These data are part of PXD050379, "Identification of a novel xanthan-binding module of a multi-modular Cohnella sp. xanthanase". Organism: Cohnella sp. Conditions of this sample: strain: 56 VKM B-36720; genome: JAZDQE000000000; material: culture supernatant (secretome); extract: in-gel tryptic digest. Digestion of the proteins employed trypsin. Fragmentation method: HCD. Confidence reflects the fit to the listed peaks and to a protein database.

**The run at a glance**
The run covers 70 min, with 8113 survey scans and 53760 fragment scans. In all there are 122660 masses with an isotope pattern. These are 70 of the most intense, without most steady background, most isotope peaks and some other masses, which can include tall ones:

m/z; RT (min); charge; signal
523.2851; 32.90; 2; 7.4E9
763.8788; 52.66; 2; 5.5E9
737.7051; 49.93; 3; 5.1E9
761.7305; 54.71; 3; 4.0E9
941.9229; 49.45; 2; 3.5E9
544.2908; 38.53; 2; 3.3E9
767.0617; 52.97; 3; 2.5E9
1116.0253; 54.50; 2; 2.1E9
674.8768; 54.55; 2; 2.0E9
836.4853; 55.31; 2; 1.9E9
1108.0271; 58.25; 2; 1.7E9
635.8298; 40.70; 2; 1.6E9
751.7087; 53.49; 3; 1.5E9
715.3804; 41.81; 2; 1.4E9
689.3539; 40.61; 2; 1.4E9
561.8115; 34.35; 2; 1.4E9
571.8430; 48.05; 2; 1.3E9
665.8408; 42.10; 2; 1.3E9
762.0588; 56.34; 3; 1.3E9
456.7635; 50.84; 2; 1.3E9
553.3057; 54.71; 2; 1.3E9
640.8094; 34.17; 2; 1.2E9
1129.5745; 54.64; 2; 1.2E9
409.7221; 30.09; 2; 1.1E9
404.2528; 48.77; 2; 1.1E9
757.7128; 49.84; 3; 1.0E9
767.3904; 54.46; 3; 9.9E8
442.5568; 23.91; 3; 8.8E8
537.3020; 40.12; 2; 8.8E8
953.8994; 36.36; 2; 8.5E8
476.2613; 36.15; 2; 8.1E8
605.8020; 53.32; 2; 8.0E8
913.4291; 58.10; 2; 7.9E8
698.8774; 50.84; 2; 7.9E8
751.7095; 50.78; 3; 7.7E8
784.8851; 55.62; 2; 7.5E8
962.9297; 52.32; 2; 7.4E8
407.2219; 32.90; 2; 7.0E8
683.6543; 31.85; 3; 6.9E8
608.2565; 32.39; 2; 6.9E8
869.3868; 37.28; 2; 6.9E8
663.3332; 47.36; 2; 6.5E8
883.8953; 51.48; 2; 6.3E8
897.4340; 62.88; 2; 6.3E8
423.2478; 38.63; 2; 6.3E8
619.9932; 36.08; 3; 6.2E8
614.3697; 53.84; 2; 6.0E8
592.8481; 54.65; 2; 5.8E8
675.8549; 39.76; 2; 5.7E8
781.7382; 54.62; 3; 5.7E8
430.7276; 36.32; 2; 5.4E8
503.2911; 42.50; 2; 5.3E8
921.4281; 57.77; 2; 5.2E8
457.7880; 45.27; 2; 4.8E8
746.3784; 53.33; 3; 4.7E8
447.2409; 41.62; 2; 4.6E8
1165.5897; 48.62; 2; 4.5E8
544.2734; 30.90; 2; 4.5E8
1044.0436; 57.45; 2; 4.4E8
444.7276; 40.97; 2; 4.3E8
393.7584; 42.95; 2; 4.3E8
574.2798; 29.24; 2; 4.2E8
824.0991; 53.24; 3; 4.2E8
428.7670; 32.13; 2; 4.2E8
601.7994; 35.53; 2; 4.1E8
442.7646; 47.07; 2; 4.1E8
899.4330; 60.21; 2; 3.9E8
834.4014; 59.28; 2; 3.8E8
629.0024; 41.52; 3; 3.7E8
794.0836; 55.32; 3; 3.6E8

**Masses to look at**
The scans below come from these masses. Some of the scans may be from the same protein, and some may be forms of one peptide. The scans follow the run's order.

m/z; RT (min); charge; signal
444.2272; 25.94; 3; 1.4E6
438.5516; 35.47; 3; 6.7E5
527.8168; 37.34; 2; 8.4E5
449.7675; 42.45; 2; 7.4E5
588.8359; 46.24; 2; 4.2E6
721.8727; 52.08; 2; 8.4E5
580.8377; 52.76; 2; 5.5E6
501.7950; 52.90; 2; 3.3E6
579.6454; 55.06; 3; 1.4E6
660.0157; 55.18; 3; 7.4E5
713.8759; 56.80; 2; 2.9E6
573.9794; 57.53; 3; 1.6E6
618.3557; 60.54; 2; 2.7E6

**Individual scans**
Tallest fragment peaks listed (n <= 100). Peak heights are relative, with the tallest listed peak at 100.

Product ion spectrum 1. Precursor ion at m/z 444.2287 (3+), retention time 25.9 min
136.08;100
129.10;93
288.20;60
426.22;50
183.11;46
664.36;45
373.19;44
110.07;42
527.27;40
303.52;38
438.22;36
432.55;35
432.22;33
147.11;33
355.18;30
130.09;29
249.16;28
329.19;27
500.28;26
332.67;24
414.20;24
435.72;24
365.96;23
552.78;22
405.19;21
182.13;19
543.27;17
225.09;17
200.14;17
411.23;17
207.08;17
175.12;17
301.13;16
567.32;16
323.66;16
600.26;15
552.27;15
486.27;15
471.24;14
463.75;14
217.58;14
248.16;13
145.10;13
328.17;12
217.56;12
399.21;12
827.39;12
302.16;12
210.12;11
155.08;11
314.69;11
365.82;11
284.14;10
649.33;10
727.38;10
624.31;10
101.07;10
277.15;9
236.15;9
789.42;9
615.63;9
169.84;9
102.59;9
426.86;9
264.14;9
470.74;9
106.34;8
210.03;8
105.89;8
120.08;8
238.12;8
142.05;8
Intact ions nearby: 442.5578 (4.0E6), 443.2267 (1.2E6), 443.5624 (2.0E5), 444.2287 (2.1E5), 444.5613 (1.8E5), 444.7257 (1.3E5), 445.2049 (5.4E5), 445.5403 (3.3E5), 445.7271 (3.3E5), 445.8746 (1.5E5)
Fragment matches:
  175.12 y1 +R
  426.22 y3 +HN
  527.27 y4 +T
  264.14 y4^2+
  332.67 y5^2+ +H
  827.39 y6 +Y
  414.20 y6^2+
  470.74 y7^2+ +I
  552.27 y8^2+ +Y
  323.66 y5-H2O^2+
  405.19 y6-H2O^2+
  543.27 y8-H2O^2+
  210.12 b2-H2O
  373.19 b3-H2O
  486.27 b4-H2O
  649.33 b5-H2O
  101.07 a1
  200.14 a2
  438.22 precursor-H2O^3+
  110.07 H immonium
  136.08 Y immonium
First choice: QVYIYHTHNR - very strong, 99%
From: Stage II sporulation protein P (KB449_23725, A0ABT6TME4, Cohnella hashimotonis)

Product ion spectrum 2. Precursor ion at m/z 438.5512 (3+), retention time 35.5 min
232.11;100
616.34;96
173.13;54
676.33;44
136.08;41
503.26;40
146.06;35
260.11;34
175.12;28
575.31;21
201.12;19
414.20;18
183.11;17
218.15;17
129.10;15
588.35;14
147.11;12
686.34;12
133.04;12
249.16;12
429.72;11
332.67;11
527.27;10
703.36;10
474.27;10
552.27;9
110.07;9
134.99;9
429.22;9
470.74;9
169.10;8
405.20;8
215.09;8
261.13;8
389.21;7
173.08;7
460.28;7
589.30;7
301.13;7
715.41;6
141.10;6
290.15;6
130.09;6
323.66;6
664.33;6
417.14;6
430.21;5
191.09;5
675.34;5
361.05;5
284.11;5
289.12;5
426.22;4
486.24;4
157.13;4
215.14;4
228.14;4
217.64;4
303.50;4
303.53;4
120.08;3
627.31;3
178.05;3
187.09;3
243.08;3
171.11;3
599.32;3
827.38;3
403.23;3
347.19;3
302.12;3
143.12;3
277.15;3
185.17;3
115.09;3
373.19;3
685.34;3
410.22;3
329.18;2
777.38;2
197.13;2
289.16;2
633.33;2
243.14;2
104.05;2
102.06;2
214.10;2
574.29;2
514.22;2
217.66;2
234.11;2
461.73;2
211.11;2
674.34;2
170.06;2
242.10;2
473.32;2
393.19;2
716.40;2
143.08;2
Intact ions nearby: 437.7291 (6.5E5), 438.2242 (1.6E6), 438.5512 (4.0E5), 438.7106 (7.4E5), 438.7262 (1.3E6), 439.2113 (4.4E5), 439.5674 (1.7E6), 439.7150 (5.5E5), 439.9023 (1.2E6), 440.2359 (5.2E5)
Against scan 1, this peptide measures about 17.03 Da lighter. The peaks in common include that scan's y1, y3, y4, y5^2+, y6, y6^2+, y7^2+ and y8^2+.
Fragment matches:
  175.12 y1 +R
  289.16 y2 +N
  426.22 y3 +H
  527.27 y4 +T
  664.33 y5 +H
  332.67 y5^2+
  827.38 y6 +Y
  414.20 y6^2+
  470.74 y7^2+ +I
  552.27 y8^2+ +Y
  211.11 b2 +(-17.03)-QV
  323.66 y5-H2O^2+
  405.20 y6-H2O^2+
  461.73 y7-H2O^2+
  183.11 a2
  110.07 H immonium
  136.08 Y immonium
First choice: (-17.03)-QVYIYHTHNR - very strong, 99%
From: Stage II sporulation protein P (KB449_23725, A0ABT6TME4, Cohnella hashimotonis)

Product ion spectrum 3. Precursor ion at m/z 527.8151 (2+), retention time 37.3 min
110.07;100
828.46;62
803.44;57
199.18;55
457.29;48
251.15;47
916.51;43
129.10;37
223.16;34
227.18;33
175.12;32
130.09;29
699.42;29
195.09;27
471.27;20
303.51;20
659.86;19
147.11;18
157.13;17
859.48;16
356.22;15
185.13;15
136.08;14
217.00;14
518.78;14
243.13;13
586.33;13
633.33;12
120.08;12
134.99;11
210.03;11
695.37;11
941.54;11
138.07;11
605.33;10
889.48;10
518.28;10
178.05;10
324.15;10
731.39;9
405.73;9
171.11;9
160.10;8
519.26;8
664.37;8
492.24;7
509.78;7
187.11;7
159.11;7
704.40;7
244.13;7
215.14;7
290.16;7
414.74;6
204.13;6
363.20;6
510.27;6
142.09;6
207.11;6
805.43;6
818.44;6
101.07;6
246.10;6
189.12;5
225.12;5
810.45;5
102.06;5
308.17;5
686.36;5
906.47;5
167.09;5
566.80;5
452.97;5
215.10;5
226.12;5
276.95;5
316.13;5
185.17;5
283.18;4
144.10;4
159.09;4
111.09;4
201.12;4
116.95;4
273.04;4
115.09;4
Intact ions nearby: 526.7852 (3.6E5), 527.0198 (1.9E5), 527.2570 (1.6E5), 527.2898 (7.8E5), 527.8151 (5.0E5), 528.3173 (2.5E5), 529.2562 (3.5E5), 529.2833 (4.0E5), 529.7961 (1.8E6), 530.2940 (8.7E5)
Fragment matches:
  175.12 y1 +R
  457.29 y4 +PGK
  586.33 y5 +E
  699.42 y6 +L
  828.46 y7 +E
  414.74 y7^2+
  941.54 y8 +L
  471.27 y8^2+
  227.18 b2 +IL
  356.22 b3 +E
  810.45 y7-H2O
  405.73 y7-H2O^2+
  199.18 a2
  283.18 int PGK
  102.06 E immonium
First choice: ILELEPGKR - very strong, 99%
From: 3-hydroxyacyl-[acyl-carrier-protein] dehydratase FabZ (fabZ, A0ABT6TTW0, Cohnella hashimotonis)

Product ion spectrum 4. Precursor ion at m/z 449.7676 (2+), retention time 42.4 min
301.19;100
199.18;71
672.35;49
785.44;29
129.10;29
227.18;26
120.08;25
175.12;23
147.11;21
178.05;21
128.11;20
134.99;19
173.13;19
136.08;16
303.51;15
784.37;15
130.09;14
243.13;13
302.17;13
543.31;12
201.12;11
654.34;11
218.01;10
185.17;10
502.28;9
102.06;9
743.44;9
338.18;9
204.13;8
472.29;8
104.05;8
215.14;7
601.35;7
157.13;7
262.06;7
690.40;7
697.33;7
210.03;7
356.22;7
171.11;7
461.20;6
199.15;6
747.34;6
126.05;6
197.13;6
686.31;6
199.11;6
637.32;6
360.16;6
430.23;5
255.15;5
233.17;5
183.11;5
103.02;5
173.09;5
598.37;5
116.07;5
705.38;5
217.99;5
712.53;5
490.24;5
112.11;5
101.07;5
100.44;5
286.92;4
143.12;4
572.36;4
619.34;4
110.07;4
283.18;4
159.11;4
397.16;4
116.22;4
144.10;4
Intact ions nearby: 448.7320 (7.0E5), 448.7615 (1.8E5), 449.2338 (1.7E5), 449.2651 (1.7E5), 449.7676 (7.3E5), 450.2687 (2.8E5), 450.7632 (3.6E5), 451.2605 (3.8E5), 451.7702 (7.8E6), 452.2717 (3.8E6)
Relative to scan 3, this peptide measures about 156.10 Da lighter. Recurring here: scan 3's b2 and b3. Moved by the same mass: that scan's y4 to 301.19 (y3 here), y5 to 430.23 (y4 here), y6 to 543.31 (y5 here), y7 to 672.35 (y6 here), y8 to 785.44 (y7 here).
Fragment matches:
  147.11 y1 +K
  204.13 y2 +G
  301.19 y3 +P
  430.23 y4 +E
  543.31 y5 +L
  672.35 y6 +E
  785.44 y7 +L
  227.18 b2 +IL
  356.22 b3 +E
  129.10 y1-H2O
  130.09 y1-NH3
  283.18 y3-H2O
  654.34 y6-H2O
  199.18 a2
  102.06 E immonium
First choice: ILELEPGK - very strong, 99%
From: 3-hydroxyacyl-[acyl-carrier-protein] dehydratase FabZ (fabZ, A0ABT6TTW0, Cohnella hashimotonis)

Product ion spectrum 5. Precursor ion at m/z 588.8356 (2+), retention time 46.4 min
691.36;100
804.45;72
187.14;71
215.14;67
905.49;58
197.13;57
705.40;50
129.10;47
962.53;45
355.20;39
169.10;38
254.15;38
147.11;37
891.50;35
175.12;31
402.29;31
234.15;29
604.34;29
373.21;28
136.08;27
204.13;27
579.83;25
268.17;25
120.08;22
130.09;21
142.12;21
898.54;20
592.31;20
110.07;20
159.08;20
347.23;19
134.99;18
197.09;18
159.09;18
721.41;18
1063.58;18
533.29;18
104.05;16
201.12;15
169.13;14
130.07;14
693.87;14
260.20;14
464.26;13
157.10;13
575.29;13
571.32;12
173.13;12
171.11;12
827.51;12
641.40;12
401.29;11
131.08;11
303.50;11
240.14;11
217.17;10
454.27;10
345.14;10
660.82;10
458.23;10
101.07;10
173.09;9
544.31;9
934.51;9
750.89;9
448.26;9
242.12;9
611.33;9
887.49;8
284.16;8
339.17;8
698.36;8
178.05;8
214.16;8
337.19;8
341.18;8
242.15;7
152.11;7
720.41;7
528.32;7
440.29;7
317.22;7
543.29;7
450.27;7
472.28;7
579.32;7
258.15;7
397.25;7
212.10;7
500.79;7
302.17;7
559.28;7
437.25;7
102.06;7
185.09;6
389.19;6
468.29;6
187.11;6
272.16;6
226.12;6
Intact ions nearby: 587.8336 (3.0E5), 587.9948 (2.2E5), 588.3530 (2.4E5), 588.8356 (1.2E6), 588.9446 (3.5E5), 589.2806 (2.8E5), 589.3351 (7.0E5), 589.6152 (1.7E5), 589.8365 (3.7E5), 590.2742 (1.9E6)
Fragment matches:
  147.11 y1 +K
  204.13 y2 +G
  317.22 y3 +I
  464.26 y4 +M(+15.99)
  592.31 y5 +Q
  705.40 y6 +I
  891.50 y8 +SV
  962.53 y9 +A
  1063.58 y10 +T
  215.14 b2 +LT
  373.21 b4 +AS
  472.28 b5 +V
  129.10 y1-H2O
  130.09 y1-NH3
  187.11 y2-NH3
  575.29 y5-NH3
  641.40 y6-CH4SO
  827.51 y8-CH4SO
  437.25 y8-H2O^2+
  898.54 y9-CH4SO
  197.13 b2-H2O
  268.17 b3-H2O
  355.20 b4-H2O
  454.27 b5-H2O
  187.14 a2
  579.83 precursor-H2O^2+
  240.14 int ASV-H2O
  258.15 int ASV
  389.19 int IQM(+15.99)
  101.07 Q immonium
  104.05 M immonium
First choice: LTASVIQM(+15.99)IGK - very strong, 99%
From: Stage II sporulation protein P (KB449_23725, A0ABT6TME4, Cohnella hashimotonis)

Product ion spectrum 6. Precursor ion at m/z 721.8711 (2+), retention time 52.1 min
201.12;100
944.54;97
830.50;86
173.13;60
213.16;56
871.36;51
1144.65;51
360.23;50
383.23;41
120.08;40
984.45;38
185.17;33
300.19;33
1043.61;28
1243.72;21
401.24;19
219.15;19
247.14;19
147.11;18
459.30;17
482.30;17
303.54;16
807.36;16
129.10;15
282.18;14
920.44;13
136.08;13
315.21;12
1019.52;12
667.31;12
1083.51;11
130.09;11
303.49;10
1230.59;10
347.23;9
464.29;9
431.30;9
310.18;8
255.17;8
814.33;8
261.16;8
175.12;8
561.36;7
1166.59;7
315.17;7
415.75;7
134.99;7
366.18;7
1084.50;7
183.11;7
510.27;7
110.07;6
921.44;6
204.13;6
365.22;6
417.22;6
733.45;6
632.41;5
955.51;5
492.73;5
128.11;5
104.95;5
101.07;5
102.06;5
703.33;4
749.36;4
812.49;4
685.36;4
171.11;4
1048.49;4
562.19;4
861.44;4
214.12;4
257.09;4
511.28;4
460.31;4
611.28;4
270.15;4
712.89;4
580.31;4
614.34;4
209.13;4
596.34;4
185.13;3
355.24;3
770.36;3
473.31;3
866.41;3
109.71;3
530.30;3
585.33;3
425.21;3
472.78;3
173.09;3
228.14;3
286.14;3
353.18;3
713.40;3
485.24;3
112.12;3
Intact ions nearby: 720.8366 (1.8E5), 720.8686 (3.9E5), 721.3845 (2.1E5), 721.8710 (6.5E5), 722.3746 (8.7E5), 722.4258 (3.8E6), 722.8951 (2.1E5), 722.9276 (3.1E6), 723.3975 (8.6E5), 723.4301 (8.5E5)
Fragment matches:
  147.11 y1 +K
  310.18 y2 +Y
  667.31 y6
  814.33 y7 +M(+15.99)
  871.36 y8 +G
  984.45 y9 +I
  492.73 y9^2+
  1083.51 y10 +V
  1230.59 y11 +F
  213.16 b2 +VL
  360.23 b3 +F
  459.30 b4 +V
  129.10 y1-H2O
  130.09 y1-NH3
  807.36 y8-CH4SO
  920.44 y9-CH4SO
  1019.52 y10-CH4SO
  1166.59 y11-CH4SO
  185.17 a2
  431.30 a4
  417.22 int VIGM(+15.99)
  473.31 int LFVI
  120.08 F immonium
  136.08 Y immonium
First choice: VLFVIGM(+15.99)GNADYK - very strong, 99%
From: Stage II sporulation protein P (KB449_23725, A0ABT6TME4, Cohnella hashimotonis)

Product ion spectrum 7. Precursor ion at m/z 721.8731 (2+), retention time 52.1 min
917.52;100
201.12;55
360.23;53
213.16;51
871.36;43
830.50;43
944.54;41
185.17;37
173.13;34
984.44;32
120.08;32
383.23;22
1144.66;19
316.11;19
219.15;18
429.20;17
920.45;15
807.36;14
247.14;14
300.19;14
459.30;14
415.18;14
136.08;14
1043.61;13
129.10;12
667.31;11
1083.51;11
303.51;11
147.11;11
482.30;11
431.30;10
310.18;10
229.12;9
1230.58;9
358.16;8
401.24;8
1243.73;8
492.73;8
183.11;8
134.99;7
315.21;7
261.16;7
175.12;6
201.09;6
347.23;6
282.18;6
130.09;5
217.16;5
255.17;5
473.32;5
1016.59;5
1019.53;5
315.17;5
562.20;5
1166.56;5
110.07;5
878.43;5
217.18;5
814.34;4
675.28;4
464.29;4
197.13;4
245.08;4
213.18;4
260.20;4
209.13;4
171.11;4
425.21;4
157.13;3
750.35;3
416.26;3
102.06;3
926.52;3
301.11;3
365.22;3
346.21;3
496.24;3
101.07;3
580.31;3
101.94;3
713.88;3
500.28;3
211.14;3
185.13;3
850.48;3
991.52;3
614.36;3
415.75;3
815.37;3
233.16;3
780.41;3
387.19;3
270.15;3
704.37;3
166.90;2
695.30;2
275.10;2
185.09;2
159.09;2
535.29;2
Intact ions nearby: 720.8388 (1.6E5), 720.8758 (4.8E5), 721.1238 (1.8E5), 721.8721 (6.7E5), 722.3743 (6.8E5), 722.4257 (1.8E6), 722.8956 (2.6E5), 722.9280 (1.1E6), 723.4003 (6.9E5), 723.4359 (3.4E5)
Same precursor as scan 6 and at about the same time. Shared peaks include scan 6's y2, y6, y7, y8, y9, y9^2+, y10 and y11.
Fragment matches:
  147.11 y1 +K
  310.18 y2 +Y
  425.21 y3 +D
  496.24 y4 +A
  667.31 y6 +GN
  814.34 y7 +M(+15.99)
  871.36 y8 +G
  984.44 y9 +I
  492.73 y9^2+
  1083.51 y10 +V
  1230.58 y11 +F
  213.16 b2 +VL
  360.23 b3 +F
  459.30 b4 +V
  129.10 y1-H2O
  130.09 y1-NH3
  750.35 y7-CH4SO
  807.36 y8-CH4SO
  920.45 y9-CH4SO
  185.17 a2
  431.30 a4
  301.11 int NAD
  473.32 int LFVI
  120.08 F immonium
  136.08 Y immonium
First choice: VLFVIGM(+15.99)GNADYK - very strong, 99%
From: Stage II sporulation protein P (KB449_23725, A0ABT6TME4, Cohnella hashimotonis)

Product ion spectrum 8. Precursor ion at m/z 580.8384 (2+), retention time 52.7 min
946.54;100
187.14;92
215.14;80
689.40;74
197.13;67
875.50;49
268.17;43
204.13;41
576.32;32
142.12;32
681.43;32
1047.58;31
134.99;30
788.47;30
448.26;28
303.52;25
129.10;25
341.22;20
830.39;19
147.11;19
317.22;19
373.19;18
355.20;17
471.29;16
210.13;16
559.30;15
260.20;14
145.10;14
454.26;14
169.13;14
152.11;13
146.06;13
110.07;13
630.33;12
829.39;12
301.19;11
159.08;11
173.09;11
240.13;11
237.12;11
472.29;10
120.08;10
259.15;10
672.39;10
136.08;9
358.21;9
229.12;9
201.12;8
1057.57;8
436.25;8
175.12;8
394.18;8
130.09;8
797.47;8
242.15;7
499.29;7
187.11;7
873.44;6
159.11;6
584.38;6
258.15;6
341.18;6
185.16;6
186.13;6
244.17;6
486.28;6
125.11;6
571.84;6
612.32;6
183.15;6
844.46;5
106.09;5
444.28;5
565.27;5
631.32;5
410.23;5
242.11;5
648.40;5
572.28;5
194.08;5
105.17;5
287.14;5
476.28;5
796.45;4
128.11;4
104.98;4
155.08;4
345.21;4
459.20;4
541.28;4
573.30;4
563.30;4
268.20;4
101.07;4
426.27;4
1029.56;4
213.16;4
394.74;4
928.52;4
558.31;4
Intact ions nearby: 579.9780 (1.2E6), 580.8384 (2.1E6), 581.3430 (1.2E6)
Against scan 5, this peptide measures about 15.99 Da lighter. Shared peaks include scan 5's b2, y1, y2 and y3. Moved by the same mass: scan 5's y4 to 448.26, y5 to 576.32, y6 to 689.40, y8 to 875.50, y9 to 946.54.
Fragment matches:
  147.11 y1 +K
  204.13 y2 +G
  317.22 y3 +I
  448.26 y4 +M
  576.32 y5 +Q
  689.40 y6 +I
  788.47 y7 +V
  394.74 y7^2+
  875.50 y8 +S
  946.54 y9 +A
  1047.58 y10 +T
  215.14 b2 +LT
  844.46 b8
  129.10 y1-H2O
  130.09 y1-NH3
  186.13 y2-H2O
  187.11 y2-NH3
  559.30 y5-NH3
  928.52 y9-H2O
  197.13 b2-H2O
  268.17 b3-H2O
  355.20 b4-H2O
  454.26 b5-H2O
  187.14 a2
  145.10 int TA-CO
  155.08 int TA-H2O
  159.08 int AS
  173.09 int TA
  185.16 int VI-CO
  213.16 int VI
  240.13 int ASV-H2O
  242.15 int IQ
  258.15 int ASV
  341.22 int VIQ
  373.19 int IQM
  486.28 int IQMI
  101.07 Q immonium
First choice: LTASVIQMIGK - very strong, 99%
From: Stage II sporulation protein P (KB449_23725, A0ABT6TME4, Cohnella hashimotonis)

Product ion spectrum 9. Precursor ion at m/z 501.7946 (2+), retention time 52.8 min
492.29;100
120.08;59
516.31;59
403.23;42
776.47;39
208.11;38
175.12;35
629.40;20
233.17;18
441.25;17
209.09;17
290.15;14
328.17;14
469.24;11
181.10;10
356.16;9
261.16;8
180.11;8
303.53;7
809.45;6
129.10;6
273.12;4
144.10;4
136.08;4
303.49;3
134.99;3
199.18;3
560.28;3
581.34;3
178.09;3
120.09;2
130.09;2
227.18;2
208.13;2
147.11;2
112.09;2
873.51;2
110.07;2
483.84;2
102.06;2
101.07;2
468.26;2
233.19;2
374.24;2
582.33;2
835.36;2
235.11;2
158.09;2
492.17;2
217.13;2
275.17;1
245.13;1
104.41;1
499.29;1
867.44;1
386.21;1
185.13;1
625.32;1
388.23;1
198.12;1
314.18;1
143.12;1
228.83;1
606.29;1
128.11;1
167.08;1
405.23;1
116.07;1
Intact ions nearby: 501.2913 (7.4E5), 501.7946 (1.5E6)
Fragment matches:
  175.12 y1 +R
  290.15 y2 +D
  403.23 y3 +I
  516.31 y4 +L
  629.40 y5 +L
  776.47 y6 +F
  873.51 y7 +P
  158.09 y1-NH3
  273.12 y2-NH3
  386.21 y3-NH3
  208.11 b2-H2O
  209.09 b2-NH3
  356.16 b3-NH3
  468.26 b4-H2O
  469.24 b4-NH3
  581.34 b5-H2O
  582.33 b5-NH3
  809.45 b7-H2O
  101.07 a1
  198.12 a2
  492.29 precursor-H2O^2+
  199.18 int LL-CO
  217.13 int PF-CO
  227.18 int LL
  233.17 int FL-CO
  245.13 int PF
  261.16 int FL
  374.24 int FLL
  112.09 R-NH3 immonium
  120.08 F immonium
First choice: QPFLLIDR as its M+1 isotope - very strong, 99%
From: 3-hydroxyacyl-[acyl-carrier-protein] dehydratase FabZ (fabZ, A0ABT6TTW0, Cohnella hashimotonis)

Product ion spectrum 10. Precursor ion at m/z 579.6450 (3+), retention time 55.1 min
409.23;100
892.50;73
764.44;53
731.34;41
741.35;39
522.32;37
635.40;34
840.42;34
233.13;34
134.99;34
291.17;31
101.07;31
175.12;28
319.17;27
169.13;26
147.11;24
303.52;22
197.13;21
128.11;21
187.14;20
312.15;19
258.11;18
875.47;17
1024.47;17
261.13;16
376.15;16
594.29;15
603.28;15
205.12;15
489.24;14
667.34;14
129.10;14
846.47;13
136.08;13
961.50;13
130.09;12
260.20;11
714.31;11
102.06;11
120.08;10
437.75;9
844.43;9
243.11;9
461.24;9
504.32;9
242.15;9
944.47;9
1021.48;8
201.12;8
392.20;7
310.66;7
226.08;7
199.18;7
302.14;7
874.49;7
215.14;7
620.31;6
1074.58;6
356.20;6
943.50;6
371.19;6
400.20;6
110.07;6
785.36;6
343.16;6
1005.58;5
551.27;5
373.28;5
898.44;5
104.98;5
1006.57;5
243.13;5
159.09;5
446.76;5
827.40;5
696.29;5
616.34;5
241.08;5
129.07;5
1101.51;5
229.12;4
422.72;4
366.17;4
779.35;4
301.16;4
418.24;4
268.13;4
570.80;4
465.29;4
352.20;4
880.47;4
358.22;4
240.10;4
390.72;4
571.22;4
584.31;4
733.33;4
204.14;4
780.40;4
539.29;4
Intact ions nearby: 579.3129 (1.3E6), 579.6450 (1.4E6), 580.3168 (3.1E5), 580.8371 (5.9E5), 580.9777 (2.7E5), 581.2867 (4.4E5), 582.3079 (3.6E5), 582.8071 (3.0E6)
Fragment matches:
  175.12 y1 +R
  409.23 y3 +PH
  205.12 y3^2+
  522.32 y4 +I
  635.40 y5 +I
  764.44 y6 +E
  892.50 y7 +Q
  446.76 y7^2+
  1005.58 y8 +I
  261.13 b2 +M(+15.99)L
  376.15 b3 +D
  489.24 b4 +I
  603.28 b5 +N
  731.34 b6 +Q
  844.43 b7 +I
  1101.51 b9 +QE
  392.20 y3-NH3
  874.49 y7-H2O
  875.47 y7-NH3
  437.75 y7-H2O^2+
  197.13 b2-CH4SO
  312.15 b3-CH4SO
  667.34 b6-CH4SO
  714.31 b6-NH3
  827.40 b7-NH3
  233.13 a2
  461.24 a4
  201.12 int LD-CO
  215.14 int EI-CO
  229.12 int LD
  240.10 int QE-H2O
  242.15 int QI
  243.11 int NQ
  243.13 int EI
  258.11 int QE
  343.16 int DIN
  356.20 int INQ
  371.19 int IQE
  101.07 Q immonium
  102.06 E immonium
  110.07 H immonium
First choice: M(+15.99)LDINQIQEIIPHR as its M+1 isotope - very strong, 99%
From: 3-hydroxyacyl-[acyl-carrier-protein] dehydratase FabZ (fabZ, A0ABT6TTW0, Cohnella hashimotonis)

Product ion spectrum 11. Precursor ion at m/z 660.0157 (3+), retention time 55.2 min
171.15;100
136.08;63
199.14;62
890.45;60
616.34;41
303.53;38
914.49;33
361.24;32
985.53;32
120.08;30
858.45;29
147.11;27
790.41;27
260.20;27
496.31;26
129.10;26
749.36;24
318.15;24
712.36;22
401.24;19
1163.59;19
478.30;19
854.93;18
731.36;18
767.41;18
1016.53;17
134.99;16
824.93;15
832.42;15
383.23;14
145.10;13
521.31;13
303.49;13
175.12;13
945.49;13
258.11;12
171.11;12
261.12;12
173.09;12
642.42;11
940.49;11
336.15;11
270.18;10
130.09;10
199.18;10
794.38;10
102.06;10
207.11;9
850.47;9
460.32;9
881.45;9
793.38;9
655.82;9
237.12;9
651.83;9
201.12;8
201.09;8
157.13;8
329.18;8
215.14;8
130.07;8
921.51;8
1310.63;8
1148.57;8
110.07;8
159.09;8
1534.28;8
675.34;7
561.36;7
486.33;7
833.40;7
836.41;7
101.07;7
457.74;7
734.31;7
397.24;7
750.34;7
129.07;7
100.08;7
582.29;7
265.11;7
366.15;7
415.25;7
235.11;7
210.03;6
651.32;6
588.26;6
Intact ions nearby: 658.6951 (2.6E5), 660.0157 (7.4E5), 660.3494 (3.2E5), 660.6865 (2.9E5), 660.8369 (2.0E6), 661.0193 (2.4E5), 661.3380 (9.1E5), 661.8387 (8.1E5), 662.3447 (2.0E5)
Fragment matches:
  175.12 y1 +R
  616.34 y5
  731.36 y6 +D
  832.42 y7 +T
  945.49 y8 +L
  1016.53 y9 +A
  1163.59 y10 +F
  1310.63 y11 +M(+15.99)
  655.82 y11^2+
  712.36 y12^2+ +L
  790.41 y14^2+ +GV
  854.93 y15^2+ +E
  890.45 y16^2+ +A
  199.14 b2 +VV
  270.18 b3 +A
  858.45 y16-CH4SO^2+
  881.45 y16-H2O^2+
  171.15 a2
  258.11 int AEG
  329.18 int AKE
  366.15 int M(+15.99)FA
  102.06 E immonium
  120.08 F immonium
First choice: VVAEGVLM(+15.99)FALTDP(+15.99)AKER - moderate, 70%
From: 3-hydroxyacyl-[acyl-carrier-protein] dehydratase FabZ (fabZ, A0ABT6TTW0, Cohnella hashimotonis), if the peptide is right

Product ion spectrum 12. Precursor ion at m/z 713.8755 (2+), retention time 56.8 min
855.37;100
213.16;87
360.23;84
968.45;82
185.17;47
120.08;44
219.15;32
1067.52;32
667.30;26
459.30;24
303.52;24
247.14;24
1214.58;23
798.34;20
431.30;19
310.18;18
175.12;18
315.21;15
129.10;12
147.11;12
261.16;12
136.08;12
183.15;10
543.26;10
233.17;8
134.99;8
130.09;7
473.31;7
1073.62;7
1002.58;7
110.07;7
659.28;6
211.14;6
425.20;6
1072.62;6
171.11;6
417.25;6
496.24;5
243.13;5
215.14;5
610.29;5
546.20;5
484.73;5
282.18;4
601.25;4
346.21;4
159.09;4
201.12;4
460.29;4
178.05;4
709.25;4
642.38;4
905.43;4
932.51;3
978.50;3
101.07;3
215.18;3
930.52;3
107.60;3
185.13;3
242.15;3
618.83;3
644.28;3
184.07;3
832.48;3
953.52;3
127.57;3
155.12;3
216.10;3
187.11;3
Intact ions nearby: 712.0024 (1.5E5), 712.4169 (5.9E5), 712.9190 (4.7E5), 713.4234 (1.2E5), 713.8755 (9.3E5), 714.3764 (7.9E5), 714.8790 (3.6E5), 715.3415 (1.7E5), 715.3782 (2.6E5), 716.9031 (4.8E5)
Against scan 6, this peptide measures about 15.99 Da lighter. Shared peaks include that scan's b2, b3, b4, y1, y2 and y6. Moved by the same mass, divided by the ion's charge: that scan's y7 to 798.34, y8 to 855.37, y9 to 968.45, y9^2+ to 484.73, y10 to 1067.52.
Fragment matches:
  147.11 y1 +K
  310.18 y2 +Y
  425.20 y3 +D
  496.24 y4 +A
  610.29 y5 +N
  667.30 y6 +G
  798.34 y7 +M
  855.37 y8 +G
  968.45 y9 +I
  484.73 y9^2+
  1067.52 y10 +V
  1214.58 y11 +F
  213.16 b2 +VL
  360.23 b3 +F
  459.30 b4 +V
  129.10 y1-H2O
  130.09 y1-NH3
  185.17 a2
  431.30 a4
  171.11 int IG
  219.15 int FV-CO
  233.17 int LF-CO
  247.14 int FV
  261.16 int LF
  417.25 int FVIG
  473.31 int LFVI
  120.08 F immonium
  136.08 Y immonium
First choice: VLFVIGMGNADYK - very strong, 99%
From: Stage II sporulation protein P (KB449_23725, A0ABT6TME4, Cohnella hashimotonis)

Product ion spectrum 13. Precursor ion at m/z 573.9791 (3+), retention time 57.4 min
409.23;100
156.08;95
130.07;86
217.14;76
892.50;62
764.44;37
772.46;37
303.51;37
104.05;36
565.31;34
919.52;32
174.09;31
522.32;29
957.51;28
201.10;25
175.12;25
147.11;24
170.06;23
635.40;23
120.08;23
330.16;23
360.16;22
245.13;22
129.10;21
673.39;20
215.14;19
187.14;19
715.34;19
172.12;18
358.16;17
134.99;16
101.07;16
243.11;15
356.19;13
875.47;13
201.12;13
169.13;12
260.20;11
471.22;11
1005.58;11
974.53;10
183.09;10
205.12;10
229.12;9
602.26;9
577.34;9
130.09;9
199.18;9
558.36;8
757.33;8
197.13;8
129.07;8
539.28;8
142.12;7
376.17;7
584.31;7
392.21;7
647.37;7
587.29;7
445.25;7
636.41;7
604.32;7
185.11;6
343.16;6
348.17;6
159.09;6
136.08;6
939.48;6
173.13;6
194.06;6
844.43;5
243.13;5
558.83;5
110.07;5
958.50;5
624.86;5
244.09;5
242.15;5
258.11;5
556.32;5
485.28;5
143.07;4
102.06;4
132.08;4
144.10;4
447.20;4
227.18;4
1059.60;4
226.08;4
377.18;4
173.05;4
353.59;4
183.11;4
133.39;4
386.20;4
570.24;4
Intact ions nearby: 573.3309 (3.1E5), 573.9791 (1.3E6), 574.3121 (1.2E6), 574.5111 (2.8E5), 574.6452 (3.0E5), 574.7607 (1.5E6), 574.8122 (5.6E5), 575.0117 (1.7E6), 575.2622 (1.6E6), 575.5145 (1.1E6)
Fragment matches:
  175.12 y1 +R
  409.23 y3 +PH
  205.12 y3^2+
  522.32 y4 +I
  635.40 y5 +I
  764.44 y6 +E
  892.50 y7 +Q
  1005.58 y8 +I
  245.13 b2 +ML
  360.16 b3 +D
  587.29 b5 +IN
  715.34 b6 +Q
  392.21 y3-NH3
  875.47 y7-NH3
  217.14 a2
  343.16 int DIN
  356.19 int INQ
  471.22 int DINQ
  101.07 Q immonium
  102.06 E immonium
  104.05 M immonium
  110.07 H immonium
First choice: MLDINQIQEIIPHR - very strong, 99%
From: 3-hydroxyacyl-[acyl-carrier-protein] dehydratase FabZ (fabZ, A0ABT6TTW0, Cohnella hashimotonis)

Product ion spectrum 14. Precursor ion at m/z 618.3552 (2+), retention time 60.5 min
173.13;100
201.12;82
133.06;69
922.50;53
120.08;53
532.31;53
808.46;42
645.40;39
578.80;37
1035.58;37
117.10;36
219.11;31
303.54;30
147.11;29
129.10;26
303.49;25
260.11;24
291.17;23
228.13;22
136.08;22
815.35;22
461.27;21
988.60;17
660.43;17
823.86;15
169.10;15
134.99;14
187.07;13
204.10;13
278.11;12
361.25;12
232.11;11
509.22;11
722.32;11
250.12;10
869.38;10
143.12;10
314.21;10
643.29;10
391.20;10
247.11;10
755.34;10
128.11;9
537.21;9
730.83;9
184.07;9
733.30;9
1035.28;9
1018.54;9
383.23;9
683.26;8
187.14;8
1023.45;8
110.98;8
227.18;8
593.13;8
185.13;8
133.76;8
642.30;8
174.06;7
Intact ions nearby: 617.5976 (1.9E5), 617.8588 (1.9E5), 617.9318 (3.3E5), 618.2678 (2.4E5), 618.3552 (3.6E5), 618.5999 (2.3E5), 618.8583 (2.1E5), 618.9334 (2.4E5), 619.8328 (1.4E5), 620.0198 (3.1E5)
Fragment matches: no assignments
First choice: unknown

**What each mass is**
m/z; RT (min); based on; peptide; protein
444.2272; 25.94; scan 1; QVYIYHTHNR; Stage II sporulation protein P (A0ABT6TME4)
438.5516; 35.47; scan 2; (-17.03)-QVYIYHTHNR; Stage II sporulation protein P (A0ABT6TME4)
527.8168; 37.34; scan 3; ILELEPGKR; fabZ
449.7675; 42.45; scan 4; ILELEPGK; fabZ
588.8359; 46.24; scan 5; LTASVIQM(+15.99)IGK; Stage II sporulation protein P (A0ABT6TME4)
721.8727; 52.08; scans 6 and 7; VLFVIGM(+15.99)GNADYK; Stage II sporulation protein P (A0ABT6TME4)
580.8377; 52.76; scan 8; LTASVIQMIGK; Stage II sporulation protein P (A0ABT6TME4)
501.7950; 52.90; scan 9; QPFLLIDR as its M+1 isotope; fabZ
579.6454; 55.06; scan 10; M(+15.99)LDINQIQEIIPHR as its M+1 isotope; fabZ
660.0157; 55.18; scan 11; VVAEGVLM(+15.99)FALTDP(+15.99)AKER (uncertain); fabZ, if the peptide is right
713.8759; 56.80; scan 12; VLFVIGMGNADYK; Stage II sporulation protein P (A0ABT6TME4)
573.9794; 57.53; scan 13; MLDINQIQEIIPHR; fabZ
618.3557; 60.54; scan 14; unlabelled; -

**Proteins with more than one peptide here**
- Scans 1, 2, 5, 6, 7, 8 and 12: 3 peptides of Stage II sporulation protein P (KB449_23725, A0ABT6TME4, Cohnella hashimotonis). These scans cover residues 64-74, 203-212 and 320-332 of its 413 residues.
- Scans 3, 4, 9, 10 and 13: 4 peptides of 3-hydroxyacyl-[acyl-carrier-protein] dehydratase FabZ (fabZ, A0ABT6TTW0, Cohnella hashimotonis). These scans cover residues 1-31 of its 146 residues. Scan 11 may belong here too.